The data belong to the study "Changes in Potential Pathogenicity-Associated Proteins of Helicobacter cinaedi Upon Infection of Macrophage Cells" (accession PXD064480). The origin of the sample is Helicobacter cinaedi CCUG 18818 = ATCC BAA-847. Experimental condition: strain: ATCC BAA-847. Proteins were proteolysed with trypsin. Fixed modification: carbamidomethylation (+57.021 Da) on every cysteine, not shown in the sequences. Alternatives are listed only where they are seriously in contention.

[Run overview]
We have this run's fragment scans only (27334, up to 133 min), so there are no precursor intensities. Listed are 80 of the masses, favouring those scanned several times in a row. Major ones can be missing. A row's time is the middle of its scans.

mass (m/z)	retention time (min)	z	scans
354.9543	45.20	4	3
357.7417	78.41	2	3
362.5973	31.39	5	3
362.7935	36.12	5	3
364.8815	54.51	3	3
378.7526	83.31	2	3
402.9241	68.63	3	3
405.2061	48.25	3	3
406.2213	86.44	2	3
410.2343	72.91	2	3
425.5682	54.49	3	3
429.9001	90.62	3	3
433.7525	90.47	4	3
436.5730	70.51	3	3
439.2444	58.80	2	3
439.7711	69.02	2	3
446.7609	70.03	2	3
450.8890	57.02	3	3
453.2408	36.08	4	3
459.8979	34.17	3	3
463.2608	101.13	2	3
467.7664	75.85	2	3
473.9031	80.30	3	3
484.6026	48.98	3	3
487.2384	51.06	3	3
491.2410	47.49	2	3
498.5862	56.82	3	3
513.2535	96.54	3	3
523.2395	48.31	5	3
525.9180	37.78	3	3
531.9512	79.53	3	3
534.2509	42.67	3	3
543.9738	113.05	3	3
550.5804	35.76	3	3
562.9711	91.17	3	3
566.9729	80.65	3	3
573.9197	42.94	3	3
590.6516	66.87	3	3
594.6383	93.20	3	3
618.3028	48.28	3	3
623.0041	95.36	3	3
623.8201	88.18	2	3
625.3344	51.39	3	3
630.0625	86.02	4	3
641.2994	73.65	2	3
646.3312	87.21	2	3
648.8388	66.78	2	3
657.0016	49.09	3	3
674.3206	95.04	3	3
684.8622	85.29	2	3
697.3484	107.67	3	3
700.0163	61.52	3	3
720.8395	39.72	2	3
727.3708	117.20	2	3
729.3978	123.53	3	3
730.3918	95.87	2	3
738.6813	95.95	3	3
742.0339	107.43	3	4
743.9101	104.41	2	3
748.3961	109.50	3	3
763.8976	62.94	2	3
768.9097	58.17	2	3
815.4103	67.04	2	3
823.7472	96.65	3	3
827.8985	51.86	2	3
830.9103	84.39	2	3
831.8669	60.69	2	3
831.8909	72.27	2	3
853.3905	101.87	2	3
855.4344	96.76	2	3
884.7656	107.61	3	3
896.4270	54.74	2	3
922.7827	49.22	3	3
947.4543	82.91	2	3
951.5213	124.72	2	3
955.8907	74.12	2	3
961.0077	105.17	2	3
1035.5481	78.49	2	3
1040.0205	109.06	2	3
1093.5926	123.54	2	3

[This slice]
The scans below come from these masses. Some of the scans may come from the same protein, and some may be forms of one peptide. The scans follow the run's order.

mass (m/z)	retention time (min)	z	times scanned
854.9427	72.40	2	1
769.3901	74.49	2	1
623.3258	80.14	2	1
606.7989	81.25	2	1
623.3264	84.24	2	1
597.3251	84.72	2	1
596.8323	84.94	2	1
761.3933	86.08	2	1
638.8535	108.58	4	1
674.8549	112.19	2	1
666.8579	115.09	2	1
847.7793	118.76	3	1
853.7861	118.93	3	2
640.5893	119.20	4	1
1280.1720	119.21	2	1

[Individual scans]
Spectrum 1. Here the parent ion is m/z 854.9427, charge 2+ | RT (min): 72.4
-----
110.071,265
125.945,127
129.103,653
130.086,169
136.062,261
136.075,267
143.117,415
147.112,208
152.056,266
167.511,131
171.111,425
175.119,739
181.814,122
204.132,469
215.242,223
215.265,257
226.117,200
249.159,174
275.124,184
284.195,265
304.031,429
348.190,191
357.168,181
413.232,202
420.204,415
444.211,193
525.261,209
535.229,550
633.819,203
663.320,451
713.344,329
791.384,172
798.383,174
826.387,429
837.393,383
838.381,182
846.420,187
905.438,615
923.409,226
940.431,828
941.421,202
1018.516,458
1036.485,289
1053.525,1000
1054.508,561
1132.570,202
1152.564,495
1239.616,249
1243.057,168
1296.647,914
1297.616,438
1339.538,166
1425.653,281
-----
ID: IGIEGSVLNYKDSEGK
P(correct): 99%
Source protein: Acetate kinase (ackA, A0AAI8MPH9)
Labelled peaks: 1053.525 [y9], 1296.647 [y12], 940.431 [y8], 129.103 [y1-H2O], 535.229 [y5], 1152.564 [y10], 204.132 [y2], 663.320 [y6], 826.387 [y7], 171.111 [b2], 420.204 [y4], 143.117 [a2], 713.344 [y13 2+], 1036.485 [y9-NH3], 1425.653 [y13], 136.075 [immonium Y], 284.195 [b3], 1239.616 [y11], 923.409 [y8-NH3], 147.112 [y1], 413.232 [b4], 846.420 [prec-NH3 2+], 798.383 [y15 2+], 130.086 [y1-NH3]

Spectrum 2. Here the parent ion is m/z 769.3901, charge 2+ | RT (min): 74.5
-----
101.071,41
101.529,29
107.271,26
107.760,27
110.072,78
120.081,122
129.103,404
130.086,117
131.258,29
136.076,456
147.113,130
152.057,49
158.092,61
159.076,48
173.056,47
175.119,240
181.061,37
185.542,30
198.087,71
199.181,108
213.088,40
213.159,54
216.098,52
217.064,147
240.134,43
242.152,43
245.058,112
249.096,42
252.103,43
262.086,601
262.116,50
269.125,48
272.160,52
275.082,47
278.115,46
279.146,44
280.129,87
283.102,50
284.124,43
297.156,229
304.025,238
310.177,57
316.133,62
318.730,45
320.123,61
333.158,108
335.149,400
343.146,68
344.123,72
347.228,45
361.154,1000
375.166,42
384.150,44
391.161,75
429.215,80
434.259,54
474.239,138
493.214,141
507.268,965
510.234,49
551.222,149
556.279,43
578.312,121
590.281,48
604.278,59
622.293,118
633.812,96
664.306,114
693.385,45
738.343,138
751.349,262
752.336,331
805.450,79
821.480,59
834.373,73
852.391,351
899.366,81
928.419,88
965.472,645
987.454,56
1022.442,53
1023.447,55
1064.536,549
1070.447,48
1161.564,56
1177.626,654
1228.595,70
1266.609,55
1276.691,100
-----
ID: M(ox)NVLVINCGSSSLK
P(correct): 99%
Source protein: Acetate kinase (ackA, A0AAI8MPH9)
Labelled peaks: 361.154 [b3], 1177.626 [y11], 965.472 [y9], 262.086 [b2], 1064.536 [y10], 129.103 [y1-H2O], 852.391 [y8], 297.156 [b3-CH4SO], 738.343 [y7], 474.239 [b4], 147.113 [y1], 578.312 [y6], 130.086 [y1-NH3], 245.058 [b2-NH3], 333.158 [a3], 1276.691 [y12], 834.373 [y8-H2O], 344.123 [b3-NH3], 198.087 [b2-CH4SO], 343.146 [b3-H2O], 434.259 [y4], 213.159 [VL internal], 275.082 [NC internal], 347.228 [y3], 556.279 [b5-NH3]

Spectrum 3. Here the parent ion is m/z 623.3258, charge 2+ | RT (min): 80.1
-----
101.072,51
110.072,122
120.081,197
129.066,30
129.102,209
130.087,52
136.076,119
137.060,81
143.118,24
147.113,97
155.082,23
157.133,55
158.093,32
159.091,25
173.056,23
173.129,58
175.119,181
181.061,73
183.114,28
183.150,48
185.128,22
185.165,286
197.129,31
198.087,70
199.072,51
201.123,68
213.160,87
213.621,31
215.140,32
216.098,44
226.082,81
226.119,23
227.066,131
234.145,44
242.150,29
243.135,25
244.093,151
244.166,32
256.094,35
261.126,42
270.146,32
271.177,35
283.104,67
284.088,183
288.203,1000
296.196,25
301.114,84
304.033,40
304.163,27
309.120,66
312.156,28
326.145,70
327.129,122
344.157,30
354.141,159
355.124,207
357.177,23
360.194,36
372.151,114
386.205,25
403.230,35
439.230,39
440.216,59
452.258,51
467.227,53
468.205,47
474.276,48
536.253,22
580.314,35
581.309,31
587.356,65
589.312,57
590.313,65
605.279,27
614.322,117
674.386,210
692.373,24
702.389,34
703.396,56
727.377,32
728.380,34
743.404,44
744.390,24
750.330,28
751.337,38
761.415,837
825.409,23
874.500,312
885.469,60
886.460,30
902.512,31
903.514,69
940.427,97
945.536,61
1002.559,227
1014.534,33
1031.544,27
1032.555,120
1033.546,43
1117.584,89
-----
ID: QN(deam)GAISSLADIR
P(correct): 99%
Source protein: Acetate kinase (ackA, A0AAI8MPH9)
Labelled peaks: 288.203 [y2], 761.415 [y7], 874.500 [y8], 1002.559 [y10], 674.386 [y6], 355.124 [b4-NH3], 284.088 [b3-NH3], 175.119 [y1], 354.141 [b4-H2O], 244.093 [b2], 227.066 [b2-NH3], 614.322 [prec-H2O 2+], 372.151 [b4], 1117.584 [y11], 301.114 [b3], 226.082 [b2-H2O], 201.123 [IS internal], 283.104 [b3-H2O], 587.356 [y5], 945.536 [y9], 173.129 [IS-CO internal], 157.133 [AI-CO internal], 467.227 [b5-H2O], 101.072 [a1], 468.205 [b5-NH3], 743.404 [y7-H2O], 216.098 [a2], 403.230 [y3], 271.177 [y2-NH3], 158.093 [y1-NH3], 129.066 [GA internal], 344.157 [a4], 242.150 [GAI internal], 183.114 [IS-H2O internal], 386.205 [y3-NH3], 744.390 [y7-NH3], 825.409 [b9-H2O], 357.177 [N(deam)GAI internal], 173.056 [N(deam)G internal], 185.128 [AI internal]

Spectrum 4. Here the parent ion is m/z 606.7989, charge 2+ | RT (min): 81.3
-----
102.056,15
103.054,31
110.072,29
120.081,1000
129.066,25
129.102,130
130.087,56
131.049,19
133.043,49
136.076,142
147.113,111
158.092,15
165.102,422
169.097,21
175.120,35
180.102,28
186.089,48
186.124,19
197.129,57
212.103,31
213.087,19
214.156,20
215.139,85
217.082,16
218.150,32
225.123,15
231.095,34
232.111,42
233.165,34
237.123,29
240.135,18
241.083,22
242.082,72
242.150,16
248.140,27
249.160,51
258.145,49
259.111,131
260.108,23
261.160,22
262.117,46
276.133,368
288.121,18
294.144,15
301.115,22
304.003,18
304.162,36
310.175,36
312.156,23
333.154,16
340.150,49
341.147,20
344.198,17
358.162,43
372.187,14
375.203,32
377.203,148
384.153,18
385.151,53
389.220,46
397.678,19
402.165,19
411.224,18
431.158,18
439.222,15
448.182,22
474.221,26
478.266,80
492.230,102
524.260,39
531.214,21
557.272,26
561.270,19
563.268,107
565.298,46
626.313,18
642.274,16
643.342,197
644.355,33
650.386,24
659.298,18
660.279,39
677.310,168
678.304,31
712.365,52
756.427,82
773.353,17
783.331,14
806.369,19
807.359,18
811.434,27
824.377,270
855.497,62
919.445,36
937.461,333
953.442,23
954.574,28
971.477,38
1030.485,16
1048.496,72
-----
ID: FQLFNADTEK
P(correct): 99%
Source protein: Acetate kinase (ackA, A0AAI8MPH9)
Labelled peaks: 120.081 [immonium F], 276.133 [b2], 937.461 [y8], 824.377 [y7], 677.310 [y6], 377.203 [y3], 259.111 [b2-NH3], 129.102 [y1-H2O], 147.113 [y1], 563.268 [y5], 492.230 [y4], 1048.496 [y9-NH3], 130.087 [y1-NH3], 258.145 [y2-H2O], 186.089 [NA internal], 389.220 [b3], 262.117 [FN internal], 524.260 [y9-H2O 2+], 660.279 [y6-NH3], 233.165 [LF-CO internal], 375.203 [LFN internal], 248.140 [a2], 474.221 [y4-H2O], 301.115 [NAD internal], 448.182 [FNAD internal], 261.160 [LF internal], 214.156 [QL-CO internal], 402.165 [NADT internal], 806.369 [y7-H2O], 659.298 [y6-H2O], 807.359 [y7-NH3], 288.121 [ADT internal], 333.154 [FNA internal], 217.082 [DT internal], 242.150 [QL internal], 102.056 [immonium E], 158.092 [NA-CO internal]
Probably co-isolated: EEVVIPIEER (2+), giving 175.120 [y1], 304.162 [y2], 358.162 [b3], 643.342 [y5], 756.427 [y6], 855.497 [y7]

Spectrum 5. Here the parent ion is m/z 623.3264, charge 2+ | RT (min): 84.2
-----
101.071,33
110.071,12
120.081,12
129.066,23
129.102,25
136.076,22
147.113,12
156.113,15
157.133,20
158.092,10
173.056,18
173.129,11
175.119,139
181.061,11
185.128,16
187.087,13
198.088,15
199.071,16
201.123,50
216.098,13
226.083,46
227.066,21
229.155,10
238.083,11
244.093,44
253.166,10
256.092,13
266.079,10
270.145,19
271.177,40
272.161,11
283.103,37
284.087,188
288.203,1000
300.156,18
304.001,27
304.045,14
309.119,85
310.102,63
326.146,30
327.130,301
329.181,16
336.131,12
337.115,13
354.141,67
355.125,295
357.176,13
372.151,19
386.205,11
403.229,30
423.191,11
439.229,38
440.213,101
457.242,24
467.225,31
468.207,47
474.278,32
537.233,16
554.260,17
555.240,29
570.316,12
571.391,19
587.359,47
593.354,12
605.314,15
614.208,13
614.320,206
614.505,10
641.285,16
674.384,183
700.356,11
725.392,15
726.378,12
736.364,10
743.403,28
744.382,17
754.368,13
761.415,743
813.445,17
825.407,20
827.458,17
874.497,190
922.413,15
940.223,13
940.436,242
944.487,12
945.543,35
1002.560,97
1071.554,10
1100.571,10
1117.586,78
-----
Same precursor as scan 3, but 4 min later. Shared peaks include that scan's y2, y3, y6, y7, y8, y9, y10 and y11.
ID: QN(deam)GAISSLADIR
P(correct): 99%
Source protein: Acetate kinase (ackA, A0AAI8MPH9)
Labelled peaks: 288.203 [y2], 761.415 [y7], 355.125 [b4-NH3], 940.436 [b10-H2O], 614.320 [prec-H2O 2+], 874.497 [y8], 284.087 [b3-NH3], 674.384 [y6], 175.119 [y1], 1002.560 [y10], 1117.586 [y11], 354.141 [b4-H2O], 201.123 [IS internal], 468.207 [b5-NH3], 226.083 [b2-H2O], 244.093 [b2], 271.177 [y2-NH3], 283.103 [b3-H2O], 945.543 [y9], 101.071 [a1], 467.225 [b5-H2O], 403.229 [y3], 555.240 [b6-NH3], 743.403 [y7-H2O], 457.242 [y4-NH3], 129.066 [GA internal], 227.066 [b2-NH3], 825.407 [b9-H2O], 157.133 [AI-CO internal], 372.151 [b4], 300.156 [LAD internal], 173.056 [N(deam)G internal], 744.382 [y7-NH3], 554.260 [b6-H2O], 185.128 [AI internal], 329.181 [y6-NH3 2+], 641.285 [b7-H2O], 216.098 [a2], 754.368 [b8-H2O], 357.176 [N(deam)GAI internal], 272.161 [AIS internal], 173.129 [IS-CO internal], 386.205 [y3-NH3], 158.092 [y1-NH3]

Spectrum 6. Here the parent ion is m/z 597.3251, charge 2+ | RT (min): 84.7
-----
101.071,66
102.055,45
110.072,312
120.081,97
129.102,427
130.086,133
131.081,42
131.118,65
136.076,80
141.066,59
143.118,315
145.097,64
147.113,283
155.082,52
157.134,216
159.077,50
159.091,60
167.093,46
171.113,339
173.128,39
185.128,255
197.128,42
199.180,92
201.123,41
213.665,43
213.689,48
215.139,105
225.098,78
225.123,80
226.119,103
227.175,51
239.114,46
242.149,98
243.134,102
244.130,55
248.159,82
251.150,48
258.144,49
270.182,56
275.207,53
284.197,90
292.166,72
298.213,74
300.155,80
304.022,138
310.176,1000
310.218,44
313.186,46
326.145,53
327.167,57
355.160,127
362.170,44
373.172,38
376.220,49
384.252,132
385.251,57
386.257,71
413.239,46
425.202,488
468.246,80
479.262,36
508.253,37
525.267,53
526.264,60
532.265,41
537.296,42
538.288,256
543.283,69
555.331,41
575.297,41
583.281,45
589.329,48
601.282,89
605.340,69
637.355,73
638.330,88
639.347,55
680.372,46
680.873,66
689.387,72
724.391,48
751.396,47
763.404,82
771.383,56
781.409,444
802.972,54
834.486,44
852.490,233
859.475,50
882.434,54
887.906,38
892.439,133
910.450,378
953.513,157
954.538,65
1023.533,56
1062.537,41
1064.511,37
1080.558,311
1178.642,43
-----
Compared with scan 1, the neutral mass is about 515.24 Da lighter. Recurring here: scan 1's b2, b3, b4 and y1. Moved by the same mass: scan 1's y8 to 425.202 (y3 here), y9 to 538.288 (y4 here), y11 to 724.391 (y6 here), y12 to 781.409 (y7 here).
ID: IGIEGSVLN(deam)YK
P(correct): 99%
Source protein: Acetate kinase (ackA, A0AAI8MPH9)
Labelled peaks: 310.176 [y2], 425.202 [y3], 781.409 [y7], 129.102 [y1-H2O], 910.450 [y8], 171.113 [b2], 143.118 [a2], 1080.558 [y10], 147.113 [y1], 538.288 [y4], 892.439 [y8-H2O], 130.086 [y1-NH3], 215.139 [IE-CO internal], 226.119 [GSV-H2O internal], 243.134 [IE internal], 284.197 [b3], 763.404 [y7-H2O], 300.155 [GIE internal], 225.123 [IE-H2O internal], 136.076 [immonium Y], 637.355 [y5], 292.166 [y2-H2O], 1023.533 [y9], 244.130 [GSV internal], 724.391 [y6], 413.239 [b4], 102.055 [immonium E], 1062.537 [y10-H2O], 532.265 [y10-NH3 2+], 373.172 [EGSV internal]

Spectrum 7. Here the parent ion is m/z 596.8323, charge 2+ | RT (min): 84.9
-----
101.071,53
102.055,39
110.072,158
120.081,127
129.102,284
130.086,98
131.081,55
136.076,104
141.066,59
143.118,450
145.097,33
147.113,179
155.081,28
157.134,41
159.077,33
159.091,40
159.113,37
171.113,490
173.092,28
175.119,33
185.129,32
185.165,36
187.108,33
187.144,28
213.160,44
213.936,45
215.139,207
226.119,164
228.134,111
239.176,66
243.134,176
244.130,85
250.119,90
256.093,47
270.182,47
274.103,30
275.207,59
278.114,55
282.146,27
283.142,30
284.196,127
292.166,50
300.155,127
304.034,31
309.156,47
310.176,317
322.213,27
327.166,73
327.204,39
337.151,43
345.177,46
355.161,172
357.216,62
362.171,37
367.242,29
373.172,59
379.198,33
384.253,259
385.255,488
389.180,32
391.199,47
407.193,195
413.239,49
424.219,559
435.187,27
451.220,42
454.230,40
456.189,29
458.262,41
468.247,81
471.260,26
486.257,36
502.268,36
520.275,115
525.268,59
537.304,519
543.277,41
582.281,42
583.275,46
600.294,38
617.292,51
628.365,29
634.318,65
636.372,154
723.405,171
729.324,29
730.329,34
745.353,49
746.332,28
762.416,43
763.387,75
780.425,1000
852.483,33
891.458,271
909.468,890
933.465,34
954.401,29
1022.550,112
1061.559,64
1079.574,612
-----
Relative to scan 6, this peptide measures about 0.99 Da lighter. Recurring here: scan 6's b2, b3, b4, y1 and y2. Shifted by that mass: scan 6's y3 to 424.219, y4 to 537.304, y5 to 636.372, y6 to 723.405, y7 to 780.425.
ID: IGIEGSVLNYK
P(correct): 99%
Source protein: Acetate kinase (ackA, A0AAI8MPH9)
Labelled peaks: 780.425 [y7], 909.468 [y8], 1079.574 [y10], 424.219 [y3], 537.304 [y4], 171.113 [b2], 143.118 [a2], 310.176 [y2], 129.102 [y1-H2O], 891.458 [y8-H2O], 215.139 [IE-CO internal], 407.193 [y3-NH3], 147.113 [y1], 243.134 [IE internal], 723.405 [y6], 226.119 [GSV-H2O internal], 636.372 [y5], 300.155 [GIE internal], 284.196 [b3], 520.275 [y4-NH3], 1022.550 [y9], 228.134 [LN internal], 136.076 [immonium Y], 130.086 [y1-NH3], 250.119 [NY-CO internal], 244.130 [GSV internal], 1061.559 [y10-H2O], 357.216 [GSVL internal], 373.172 [EGSV internal], 278.114 [NY internal], 292.166 [y2-H2O], 413.239 [b4], 256.093 [EGS-H2O internal], 391.199 [LNY internal], 213.160 [VL internal], 762.416 [y7-H2O], 327.204 [VLN internal], 102.055 [immonium E], 159.113 [SV-CO internal], 185.165 [VL-CO internal], 187.108 [SV internal], 274.103 [EGS internal], 282.146 [GIE-H2O internal]

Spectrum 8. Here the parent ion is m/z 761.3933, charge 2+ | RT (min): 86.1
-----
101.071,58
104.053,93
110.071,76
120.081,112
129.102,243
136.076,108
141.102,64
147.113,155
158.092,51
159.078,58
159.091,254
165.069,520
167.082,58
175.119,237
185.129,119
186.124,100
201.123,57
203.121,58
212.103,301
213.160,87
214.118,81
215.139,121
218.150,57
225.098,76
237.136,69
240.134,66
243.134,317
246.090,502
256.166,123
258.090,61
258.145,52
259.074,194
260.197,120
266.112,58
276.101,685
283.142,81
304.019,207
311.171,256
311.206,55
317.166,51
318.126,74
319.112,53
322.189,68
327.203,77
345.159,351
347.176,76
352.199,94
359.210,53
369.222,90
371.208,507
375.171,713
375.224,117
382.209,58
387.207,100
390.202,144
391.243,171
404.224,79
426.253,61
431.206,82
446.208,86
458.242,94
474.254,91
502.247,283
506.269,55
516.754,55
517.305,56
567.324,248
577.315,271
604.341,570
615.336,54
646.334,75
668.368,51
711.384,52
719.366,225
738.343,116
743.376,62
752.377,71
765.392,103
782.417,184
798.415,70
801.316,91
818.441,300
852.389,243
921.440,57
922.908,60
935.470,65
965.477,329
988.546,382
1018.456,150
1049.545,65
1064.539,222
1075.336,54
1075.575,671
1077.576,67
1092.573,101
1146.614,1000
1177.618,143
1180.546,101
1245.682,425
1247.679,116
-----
Compared with scan 2, this peptide measures about 15.99 Da lighter. Shared peaks include that scan's y1, y7, y8, y9, y10 and y11. Moved by the same mass: that scan's b2 to 246.090, b3 to 345.159, b4 to 458.242.
ID: MNVLVINCGSSSLK
P(correct): 98%
Source protein: Acetate kinase (ackA, A0AAI8MPH9)
Labelled peaks: 246.090 [b2], 345.159 [b3], 965.477 [y9], 852.389 [y8], 129.102 [y1-H2O], 1064.539 [y10], 147.113 [y1], 1177.618 [y11], 260.197 [y2], 738.343 [y7], 458.242 [b4], 104.053 [immonium M], 752.377 [prec-H2O 2+], 317.166 [a3]
Probably co-isolated: M(ox)QVASGLVDSLTQR (2+), giving 175.119 [y1], 276.101 [b2], 375.171 [b3], 404.224 [y3], 446.208 [b4], 517.305 [y4], 604.341 [y5], 719.366 [y6], 818.441 [y7], 988.546 [y9], 1075.575 [y10], 1146.614 [y11], 1245.682 [y12]

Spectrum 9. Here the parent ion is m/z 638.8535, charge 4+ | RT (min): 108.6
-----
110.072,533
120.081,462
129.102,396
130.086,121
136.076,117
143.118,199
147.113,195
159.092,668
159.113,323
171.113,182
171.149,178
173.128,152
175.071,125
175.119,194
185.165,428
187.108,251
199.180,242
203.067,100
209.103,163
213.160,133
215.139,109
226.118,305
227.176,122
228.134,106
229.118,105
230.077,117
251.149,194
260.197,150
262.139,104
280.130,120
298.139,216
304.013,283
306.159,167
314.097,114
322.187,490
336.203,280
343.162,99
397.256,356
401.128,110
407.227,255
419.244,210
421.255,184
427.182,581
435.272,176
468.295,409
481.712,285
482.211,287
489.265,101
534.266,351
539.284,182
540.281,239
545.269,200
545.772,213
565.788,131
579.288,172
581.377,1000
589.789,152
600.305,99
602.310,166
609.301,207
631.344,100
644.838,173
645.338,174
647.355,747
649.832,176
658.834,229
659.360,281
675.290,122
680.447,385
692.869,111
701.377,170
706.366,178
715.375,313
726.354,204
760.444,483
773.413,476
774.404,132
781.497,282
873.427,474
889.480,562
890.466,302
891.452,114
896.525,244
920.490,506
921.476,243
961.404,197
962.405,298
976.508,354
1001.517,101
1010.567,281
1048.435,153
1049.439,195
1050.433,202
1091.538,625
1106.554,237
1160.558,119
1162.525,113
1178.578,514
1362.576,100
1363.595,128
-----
ID: VVHGGEFFKESVLINDTVIAHIK
P(correct): 99%
Source protein: Acetate kinase (ackA, A0AAI8MPH9)
Labelled peaks: 581.377 [y5], 110.072 [immonium H], 322.187 [IAH internal], 873.427 [b8], 120.081 [immonium F], 468.295 [y4], 129.102 [y1-H2O], 680.447 [y6], 397.256 [y3], 715.375 [b13 2+], 781.497 [y7], 1010.567 [y9], 336.203 [b3], 896.525 [y8], 658.834 [b12 2+], 609.301 [b11 2+], 726.354 [b7], 147.113 [y1], 421.255 [VIAH internal], 171.149 [a2], 706.366 [b13-H2O 2+], 649.832 [b12-H2O 2+], 435.272 [IAHI internal], 579.288 [b6], 260.197 [y2], 565.788 [b10 2+], 130.086 [y1-NH3], 1001.517 [b9], 343.162 [IND internal]

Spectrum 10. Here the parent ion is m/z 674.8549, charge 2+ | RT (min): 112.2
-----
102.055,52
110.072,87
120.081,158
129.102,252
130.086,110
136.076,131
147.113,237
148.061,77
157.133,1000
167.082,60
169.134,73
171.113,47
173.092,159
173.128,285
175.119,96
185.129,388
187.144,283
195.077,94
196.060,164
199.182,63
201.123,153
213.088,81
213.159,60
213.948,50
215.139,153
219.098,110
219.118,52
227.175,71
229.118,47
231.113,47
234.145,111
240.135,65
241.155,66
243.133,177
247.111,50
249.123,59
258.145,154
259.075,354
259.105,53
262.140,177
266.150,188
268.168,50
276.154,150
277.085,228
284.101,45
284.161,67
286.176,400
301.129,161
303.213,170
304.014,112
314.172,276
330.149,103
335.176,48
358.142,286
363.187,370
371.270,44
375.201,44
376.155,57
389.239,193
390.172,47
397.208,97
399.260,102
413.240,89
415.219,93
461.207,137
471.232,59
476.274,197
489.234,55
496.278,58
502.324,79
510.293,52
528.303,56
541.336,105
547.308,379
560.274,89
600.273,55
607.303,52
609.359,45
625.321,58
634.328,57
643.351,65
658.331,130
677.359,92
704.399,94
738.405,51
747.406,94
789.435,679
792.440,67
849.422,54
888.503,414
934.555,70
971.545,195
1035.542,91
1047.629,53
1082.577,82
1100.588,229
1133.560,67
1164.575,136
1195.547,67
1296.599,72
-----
ID: AIEM(ox)VLEALTDK
P(correct): 99%
Source protein: Acetate kinase (ackA, A0AAI8MPH9)
Labelled peaks: 157.133 [a2], 789.435 [y7], 888.503 [y8], 286.176 [a3], 185.129 [b2], 547.308 [y5], 363.187 [y3], 358.142 [EM(ox)V-H2O internal], 314.172 [b3], 129.102 [y1-H2O], 147.113 [y1], 1100.588 [y10-CH4SO], 476.274 [y4], 971.545 [y9-CH4SO], 262.140 [y2], 461.207 [b4], 1164.575 [y10], 130.086 [y1-NH3], 397.208 [b4-CH4SO], 415.219 [EALT internal], 1035.542 [y9], 413.240 [VLEA internal], 560.274 [b5], 496.278 [b5-CH4SO], 376.155 [EM(ox)V internal], 489.234 [IEM(ox)V internal], 102.055 [immonium E], 738.405 [b7-CH4SO], 390.172 [IEM(ox) internal], 609.359 [b6-CH4SO]

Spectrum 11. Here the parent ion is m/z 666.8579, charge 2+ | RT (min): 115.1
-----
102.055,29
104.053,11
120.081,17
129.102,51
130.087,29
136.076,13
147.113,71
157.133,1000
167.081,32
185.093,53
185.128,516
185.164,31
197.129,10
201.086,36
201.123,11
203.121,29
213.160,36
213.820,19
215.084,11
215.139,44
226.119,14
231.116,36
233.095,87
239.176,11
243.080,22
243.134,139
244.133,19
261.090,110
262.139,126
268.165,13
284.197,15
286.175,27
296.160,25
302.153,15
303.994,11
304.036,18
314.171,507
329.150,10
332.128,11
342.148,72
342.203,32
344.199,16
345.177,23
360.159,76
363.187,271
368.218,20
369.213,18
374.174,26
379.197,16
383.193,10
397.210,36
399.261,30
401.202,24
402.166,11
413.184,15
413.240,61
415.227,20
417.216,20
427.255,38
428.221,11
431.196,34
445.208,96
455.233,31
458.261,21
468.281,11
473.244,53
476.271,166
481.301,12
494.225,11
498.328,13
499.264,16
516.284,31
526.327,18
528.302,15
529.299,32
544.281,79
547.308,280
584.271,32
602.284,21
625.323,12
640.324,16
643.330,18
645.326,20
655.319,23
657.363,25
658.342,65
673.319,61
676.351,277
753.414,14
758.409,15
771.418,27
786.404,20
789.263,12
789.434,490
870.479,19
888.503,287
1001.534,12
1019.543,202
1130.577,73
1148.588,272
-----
Relative to scan 10, this peptide measures about 15.99 Da lighter. The peaks in common include scan 10's b3, y1, y2, y3, y4, y5, y7 and y8. Shifted by that mass: that scan's b4 to 445.208, b5 to 544.281, y9 to 1019.543, y10 to 1148.588.
ID: AIEMVLEALTDK
P(correct): 99%
Source protein: Acetate kinase (ackA, A0AAI8MPH9)
Labelled peaks: 157.133 [a2], 185.128 [b2], 314.171 [b3], 789.434 [y7], 888.503 [y8], 547.308 [y5], 676.351 [y6], 1148.588 [y10], 363.187 [y3], 1019.543 [y9], 476.271 [y4], 243.134 [IE internal], 262.139 [y2], 261.090 [EM internal], 445.208 [b4], 233.095 [EM-CO internal], 544.281 [b5], 360.159 [EMV internal], 1130.577 [y10-H2O], 342.148 [EMV-H2O internal], 147.113 [y1], 658.342 [prec-NH3 2+], 413.240 [VLEA internal], 473.244 [IEMV internal], 129.102 [y1-H2O], 215.139 [LT internal], 427.255 [LEAL internal], 213.160 [VL internal], 201.086 [EA internal], 231.116 [MV internal], 529.299 [y5-H2O], 342.203 [VLE internal], 516.284 [a5], 185.164 [VL-CO internal], 203.121 [MV-CO internal], 130.087 [y1-NH3], 102.055 [immonium E], 286.175 [a3], 771.418 [y7-H2O], 374.174 [IEM internal], 657.363 [b6], 296.160 [b3-H2O], 401.202 [ALTD internal], 345.177 [y3-H2O], 243.080 [EM-H2O internal], 458.261 [y4-H2O], 786.404 [b7], 417.216 [a4], 344.199 [MVL internal], 758.409 [a7], 1001.534 [y9-H2O], 104.053 [immonium M], 197.129 [LT-H2O internal]

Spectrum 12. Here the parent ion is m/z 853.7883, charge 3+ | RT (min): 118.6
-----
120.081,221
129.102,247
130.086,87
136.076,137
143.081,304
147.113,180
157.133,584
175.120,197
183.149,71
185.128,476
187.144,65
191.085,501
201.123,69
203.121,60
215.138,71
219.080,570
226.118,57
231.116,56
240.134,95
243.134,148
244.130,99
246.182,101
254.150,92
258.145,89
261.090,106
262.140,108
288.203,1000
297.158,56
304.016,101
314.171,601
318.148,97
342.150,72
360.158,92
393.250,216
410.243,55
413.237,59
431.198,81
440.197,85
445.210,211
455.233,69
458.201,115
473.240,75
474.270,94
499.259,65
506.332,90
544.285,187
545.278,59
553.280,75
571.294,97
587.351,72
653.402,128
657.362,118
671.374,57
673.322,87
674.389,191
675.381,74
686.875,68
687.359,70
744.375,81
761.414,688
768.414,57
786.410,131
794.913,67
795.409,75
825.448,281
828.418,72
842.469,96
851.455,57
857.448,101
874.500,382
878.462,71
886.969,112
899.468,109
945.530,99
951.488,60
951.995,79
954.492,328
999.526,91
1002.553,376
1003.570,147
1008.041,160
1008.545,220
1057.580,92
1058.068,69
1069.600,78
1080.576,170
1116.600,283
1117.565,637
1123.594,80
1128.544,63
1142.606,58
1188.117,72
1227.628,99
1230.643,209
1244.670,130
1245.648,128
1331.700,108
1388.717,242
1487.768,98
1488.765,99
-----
ID: AIEMVLEALTDKQNGAISSLADIR via the M+1 peak
P(correct): 98%
Source protein: Acetate kinase (ackA, A0AAI8MPH9)
Labelled peaks: 288.203 [y2], 761.414 [y7], 314.171 [b3], 157.133 [a2], 185.128 [b2], 874.500 [y8], 1002.553 [y10], 1116.600 [y11], 1008.545 [y19 2+ isotope], 445.210 [b4], 175.120 [y1], 674.389 [y6], 544.285 [b5], 1008.041 [y19 2+], 243.134 [IE internal], 786.410 [b7], 1244.670 [y12], 657.362 [b6], 886.969 [y17 2+], 899.468 [b17 2+], 261.090 [EM internal], 857.448 [b8], 244.130 [DK internal], 1488.765 [y14 isotope], 945.530 [y9], 1227.628 [y12-NH3], 1487.768 [y14], 842.469 [y16-H2O 2+], 474.270 [y4], 360.158 [EMV internal], 1057.580 [y20 2+], 999.526 [y19-NH3 2+], 744.375 [y7-NH3], 951.995 [y18 2+ isotope], 795.409 [y15 2+ isotope], 473.240 [IEMV internal], 342.150 [EMV-H2O internal], 587.351 [y5], 878.462 [y17-NH3 2+], 215.138 [LT internal], 201.123 [IS internal], 686.875 [y13 2+], 794.913 [y15 2+], 187.144 [LT-CO internal], 951.488 [y18 2+], 203.121 [MV-CO internal], 413.237 [VLEA internal], 851.455 [y16 2+], 231.116 [MV internal]

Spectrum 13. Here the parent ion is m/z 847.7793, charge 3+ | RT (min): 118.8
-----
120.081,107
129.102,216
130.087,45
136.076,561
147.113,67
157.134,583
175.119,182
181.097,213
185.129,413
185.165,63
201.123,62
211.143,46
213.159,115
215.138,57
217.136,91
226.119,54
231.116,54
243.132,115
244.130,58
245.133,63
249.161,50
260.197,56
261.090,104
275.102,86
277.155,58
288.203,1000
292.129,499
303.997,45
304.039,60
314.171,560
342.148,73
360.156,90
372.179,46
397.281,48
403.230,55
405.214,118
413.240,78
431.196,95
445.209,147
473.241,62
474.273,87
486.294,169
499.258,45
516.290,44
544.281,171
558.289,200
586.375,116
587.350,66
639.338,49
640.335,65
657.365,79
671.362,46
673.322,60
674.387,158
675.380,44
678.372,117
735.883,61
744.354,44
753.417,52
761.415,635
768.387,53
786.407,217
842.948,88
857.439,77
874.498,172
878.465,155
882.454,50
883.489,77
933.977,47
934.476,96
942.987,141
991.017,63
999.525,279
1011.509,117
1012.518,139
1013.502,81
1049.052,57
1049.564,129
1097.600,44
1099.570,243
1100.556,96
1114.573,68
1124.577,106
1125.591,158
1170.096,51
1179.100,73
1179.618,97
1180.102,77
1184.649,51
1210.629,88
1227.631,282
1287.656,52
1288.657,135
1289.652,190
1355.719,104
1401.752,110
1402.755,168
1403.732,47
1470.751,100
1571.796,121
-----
Compared with scan 11, the neutral mass is about 1208.61 Da heavier. The peaks in common include scan 11's b2, b3, b4, b5, b6 and b7. Shifted by that mass: that scan's y1 to 1355.719 (y13 here), y2 to 1470.751 (y14 here), y3 to 1571.796 (y15 here).
ID: AIEMVLEALTDKQN(-nh3)GAISSLADIR
P(correct): 70%
Source protein: Acetate kinase (ackA, A0AAI8MPH9), if the peptide is right
Labelled peaks: 288.203 [y2], 761.415 [y7], 157.134 [a2], 314.171 [b3], 185.129 [b2], 1227.631 [y12], 999.525 [y19 2+], 1099.570 [y11], 786.407 [b7], 175.119 [y1], 874.498 [y8], 544.281 [b5], 674.387 [y6], 878.465 [y17 2+], 445.209 [b4], 942.987 [y18 2+], 1571.796 [y15], 678.372 [y13 2+], 213.159 [VL internal], 243.132 [IE internal], 261.090 [EM internal], 1355.719 [y13], 1470.751 [y14], 934.476 [b18 2+], 360.156 [EMV internal], 842.948 [y16 2+], 474.273 [y4], 657.365 [b6], 413.240 [VLEA internal], 857.439 [b8], 342.148 [EMV-H2O internal], 1179.100 [y22 2+], 1114.573 [y21 2+], 587.350 [y5], 991.017 [y19-NH3 2+], 185.165 [VL-CO internal], 473.241 [IEMV internal], 201.123 [IS internal], 735.883 [y14 2+], 244.130 [DK internal], 1049.052 [y20 2+], 215.138 [LT internal], 403.230 [y3], 231.116 [MV internal], 768.387 [b7-H2O], 1170.096 [y22-H2O 2+], 882.454 [b17-NH3 2+], 933.977 [y18-H2O 2+]

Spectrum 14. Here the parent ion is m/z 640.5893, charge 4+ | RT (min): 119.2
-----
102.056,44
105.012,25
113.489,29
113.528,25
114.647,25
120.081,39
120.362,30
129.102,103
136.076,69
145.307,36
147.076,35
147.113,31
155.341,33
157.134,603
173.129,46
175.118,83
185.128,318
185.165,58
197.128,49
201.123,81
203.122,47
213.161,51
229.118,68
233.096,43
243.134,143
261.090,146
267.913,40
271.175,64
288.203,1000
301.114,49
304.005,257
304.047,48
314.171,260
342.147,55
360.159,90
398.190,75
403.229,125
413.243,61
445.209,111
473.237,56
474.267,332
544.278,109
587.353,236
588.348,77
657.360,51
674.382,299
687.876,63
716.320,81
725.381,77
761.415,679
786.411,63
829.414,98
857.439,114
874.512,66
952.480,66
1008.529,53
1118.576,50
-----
Relative to scan 5, this peptide measures about 1313.69 Da heavier. The peaks in common include scan 5's y1, y2, y3, y6 and y7.
ID: AIEMVLEALTDKQN(deam)GAISSLADIR
P(correct): 85%
Other candidates: AIEMVLEALTDKQ(deam)NGAISSLADIR - 5%
Source protein: Acetate kinase (ackA, A0AAI8MPH9)
Labelled peaks for the first candidate: 288.203 [y2], 761.415 [y7], 157.134 [a2], 474.267 [y4], 185.128 [b2], 674.382 [y6], 314.171 [b3], 587.353 [y5], 261.090 [EM internal], 243.134 [IE internal], 403.229 [y3], 857.439 [b8], 445.209 [b4], 544.278 [b5], 360.159 [EMV internal], 175.118 [y1], 201.123 [IS internal], 229.118 [DI internal], 271.175 [y2-NH3], 786.411 [b7], 185.165 [VL-CO internal], 473.237 [TDKQ internal], 342.147 [EMV-H2O internal], 1008.529 [y19 2+], 657.360 [b6], 213.161 [VL internal], 301.114 [QN(deam)G internal], 173.129 [IS-CO internal], 102.056 [immonium E], 233.096 [EM-CO internal]

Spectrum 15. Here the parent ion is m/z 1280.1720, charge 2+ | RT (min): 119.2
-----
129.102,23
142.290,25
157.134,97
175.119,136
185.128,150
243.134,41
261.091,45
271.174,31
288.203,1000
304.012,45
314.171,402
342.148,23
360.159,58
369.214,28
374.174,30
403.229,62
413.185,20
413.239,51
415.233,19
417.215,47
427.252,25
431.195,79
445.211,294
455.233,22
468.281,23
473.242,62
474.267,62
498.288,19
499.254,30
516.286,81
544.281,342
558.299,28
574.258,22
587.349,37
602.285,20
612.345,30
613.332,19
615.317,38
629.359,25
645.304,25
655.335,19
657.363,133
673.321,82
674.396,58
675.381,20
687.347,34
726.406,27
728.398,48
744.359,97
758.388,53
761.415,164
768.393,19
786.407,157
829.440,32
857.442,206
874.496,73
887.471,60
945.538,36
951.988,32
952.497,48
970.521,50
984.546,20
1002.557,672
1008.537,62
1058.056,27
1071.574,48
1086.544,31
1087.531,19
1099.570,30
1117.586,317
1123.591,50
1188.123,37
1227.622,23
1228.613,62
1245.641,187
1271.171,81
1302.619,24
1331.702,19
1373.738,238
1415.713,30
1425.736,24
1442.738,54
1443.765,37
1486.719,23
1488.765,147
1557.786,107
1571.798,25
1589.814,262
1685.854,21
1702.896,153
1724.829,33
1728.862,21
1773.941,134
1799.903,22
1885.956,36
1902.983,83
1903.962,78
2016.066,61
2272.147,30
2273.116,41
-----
The same neutral mass as scan 14, in a different charge state and at about the same time. The peaks in common include that scan's b8, y1, y2, y3, y4, y5, y7 and y19 2+.
ID: AIEMVLEALTDKQN(deam)GAISSLADIR
P(correct): 99%
Source protein: Acetate kinase (ackA, A0AAI8MPH9)
Labelled peaks: 288.203 [y2], 1002.557 [y10], 314.171 [b3], 544.281 [b5], 1117.586 [y11], 445.211 [b4], 1589.814 [y15], 1373.738 [y13], 857.442 [b8], 1245.641 [y12], 761.415 [y7], 786.407 [b7], 1702.896 [y16], 185.128 [b2], 1488.765 [y14], 175.119 [y1], 1773.941 [y17], 657.363 [b6], 1557.786 [b14], 157.134 [a2], 1902.983 [y18], 1271.171 [prec-H2O 2+], 516.286 [a5], 874.496 [y8], 1008.537 [y19 2+], 473.242 [IEMV internal], 403.229 [y3], 474.267 [y4], 1228.613 [y12-NH3], 2016.066 [y19], 887.471 [y17 2+], 360.159 [EMV internal], 413.239 [VLEA internal], 1123.591 [y21 2+], 970.521 [b9], 1071.574 [b10], 952.497 [y18 2+ isotope], 417.215 [a4], 261.091 [EM internal], 243.134 [IE internal], 587.349 [y5], 1885.956 [b18], 945.538 [y9], 951.988 [y18 2+], 271.174 [y2-NH3], 374.174 [IEM internal], 1099.570 [y11-H2O], 2272.147 [b22], 427.252 [LEAL internal], 1571.798 [y15-H2O], 1425.736 [b13-NH3], 1227.622 [y12-H2O], 342.148 [EMV-H2O internal], 1685.854 [b16], 984.546 [y10-H2O], 768.393 [b7-H2O]

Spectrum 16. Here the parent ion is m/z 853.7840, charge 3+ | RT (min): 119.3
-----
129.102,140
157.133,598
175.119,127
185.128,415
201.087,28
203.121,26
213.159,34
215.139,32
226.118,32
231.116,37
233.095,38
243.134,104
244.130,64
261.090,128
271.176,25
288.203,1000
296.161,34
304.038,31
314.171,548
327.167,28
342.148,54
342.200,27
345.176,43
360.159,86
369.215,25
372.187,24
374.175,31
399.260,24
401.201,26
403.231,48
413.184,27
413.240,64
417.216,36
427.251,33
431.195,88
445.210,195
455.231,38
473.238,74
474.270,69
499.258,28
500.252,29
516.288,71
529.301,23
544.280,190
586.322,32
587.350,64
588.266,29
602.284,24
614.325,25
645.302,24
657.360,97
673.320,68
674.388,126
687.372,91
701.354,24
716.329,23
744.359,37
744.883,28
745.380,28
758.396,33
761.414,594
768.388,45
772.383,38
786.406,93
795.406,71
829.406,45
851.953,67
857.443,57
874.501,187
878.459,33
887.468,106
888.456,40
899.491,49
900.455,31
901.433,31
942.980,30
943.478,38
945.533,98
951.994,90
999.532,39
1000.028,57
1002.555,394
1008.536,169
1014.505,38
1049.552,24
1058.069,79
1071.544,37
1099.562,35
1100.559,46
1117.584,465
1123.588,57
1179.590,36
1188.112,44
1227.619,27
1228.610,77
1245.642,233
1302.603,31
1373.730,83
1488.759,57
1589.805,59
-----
Same neutral mass as scan 15, in a different charge state and at about the same time. The peaks in common include that scan's y12, y13, y14, y15, y17 2+, y18 2+, y19 2+ and y21 2+.
ID: AIEMVLEALTDKQN(deam)GAISSLADIR
P(correct): 99%
Source protein: Acetate kinase (ackA, A0AAI8MPH9)
Labelled peaks: 288.203 [y2], 157.133 [a2], 761.414 [y7], 314.171 [b3], 1117.584 [y11], 185.128 [b2], 1002.555 [y10], 1245.642 [y12], 445.210 [b4], 544.280 [b5], 874.501 [y8], 1008.536 [y19 2+], 261.090 [EM internal], 175.119 [y1], 674.388 [y6], 887.468 [y17 2+], 243.134 [IE internal], 945.533 [y9], 657.360 [b6], 786.406 [b7], 687.372 [y13 2+], 951.994 [y18 2+], 360.159 [EMV internal], 1373.730 [y13], 1058.069 [y20 2+], 1228.610 [y12-NH3], 473.238 [TDKQ internal], 795.406 [y15 2+], 516.288 [a5], 474.270 [y4], 851.953 [y16 2+], 244.130 [DK internal], 587.350 [y5], 413.240 [VLEA internal], 1589.805 [y15], 857.443 [b8], 1000.028 [y19-NH3 2+], 1123.588 [y21 2+], 1488.759 [y14], 342.148 [EMV-H2O internal], 403.231 [y3], 1100.559 [y11-NH3], 768.388 [b7-H2O], 1188.112 [y22 2+], 345.176 [TDK internal], 999.532 [y19-H2O 2+], 233.095 [EM-CO internal], 943.478 [b18 2+], 231.116 [MV internal], 1179.590 [y22-NH3 2+], 417.216 [a4], 1099.562 [y11-H2O], 213.159 [VL internal], 296.161 [b3-H2O], 878.459 [y17-H2O 2+], 427.251 [LEAL internal], 215.139 [LT internal], 374.175 [IEM internal], 942.980 [y18-H2O 2+], 201.087 [EA internal], 745.380 [y14 2+ isotope], 744.883 [y14 2+], 327.167 [TDK-H2O internal], 342.200 [VLE internal], 1227.619 [y12-H2O], 203.121 [MV-CO internal], 401.201 [ALTD internal], 614.325 [y12-H2O 2+], 271.176 [y2-NH3], 372.187 [DKQ internal], 1049.552 [y20-NH3 2+]

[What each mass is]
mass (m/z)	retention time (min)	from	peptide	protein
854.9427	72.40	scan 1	IGIEGSVLNYKDSEGK	ackA
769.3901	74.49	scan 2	M(ox)NVLVINCGSSSLK	ackA
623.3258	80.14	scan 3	QN(deam)GAISSLADIR	ackA
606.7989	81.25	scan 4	FQLFNADTEK	ackA
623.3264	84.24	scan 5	QN(deam)GAISSLADIR	ackA
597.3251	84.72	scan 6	IGIEGSVLN(deam)YK	ackA
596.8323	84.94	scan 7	IGIEGSVLNYK	ackA
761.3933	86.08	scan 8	MNVLVINCGSSSLK	ackA
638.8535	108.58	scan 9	VVHGGEFFKESVLINDTVIAHIK	ackA
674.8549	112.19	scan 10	AIEM(ox)VLEALTDK	ackA
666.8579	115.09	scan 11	AIEMVLEALTDK	ackA
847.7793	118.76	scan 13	AIEMVLEALTDKQN(-nh3)GAISSLADIR (uncertain)	ackA, if the peptide is right
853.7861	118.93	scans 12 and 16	AIEMVLEALTDKQN(deam)GAISSLADIR	ackA
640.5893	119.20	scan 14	AIEMVLEALTDKQN(deam)GAISSLADIR	ackA
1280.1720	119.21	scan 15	AIEMVLEALTDKQN(deam)GAISSLADIR	ackA

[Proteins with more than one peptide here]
- Scans 1, 2, 3, 4, 5, 6, 7, 8, 9, 10, 11, 12, 14, 15 and 16: 8 peptides of Acetate kinase (ackA, A0AAI8MPH9). These scans cover residues 1-24, 34-49, 63-86 and 92-114 of its 401 residues. Scan 13 may belong here too.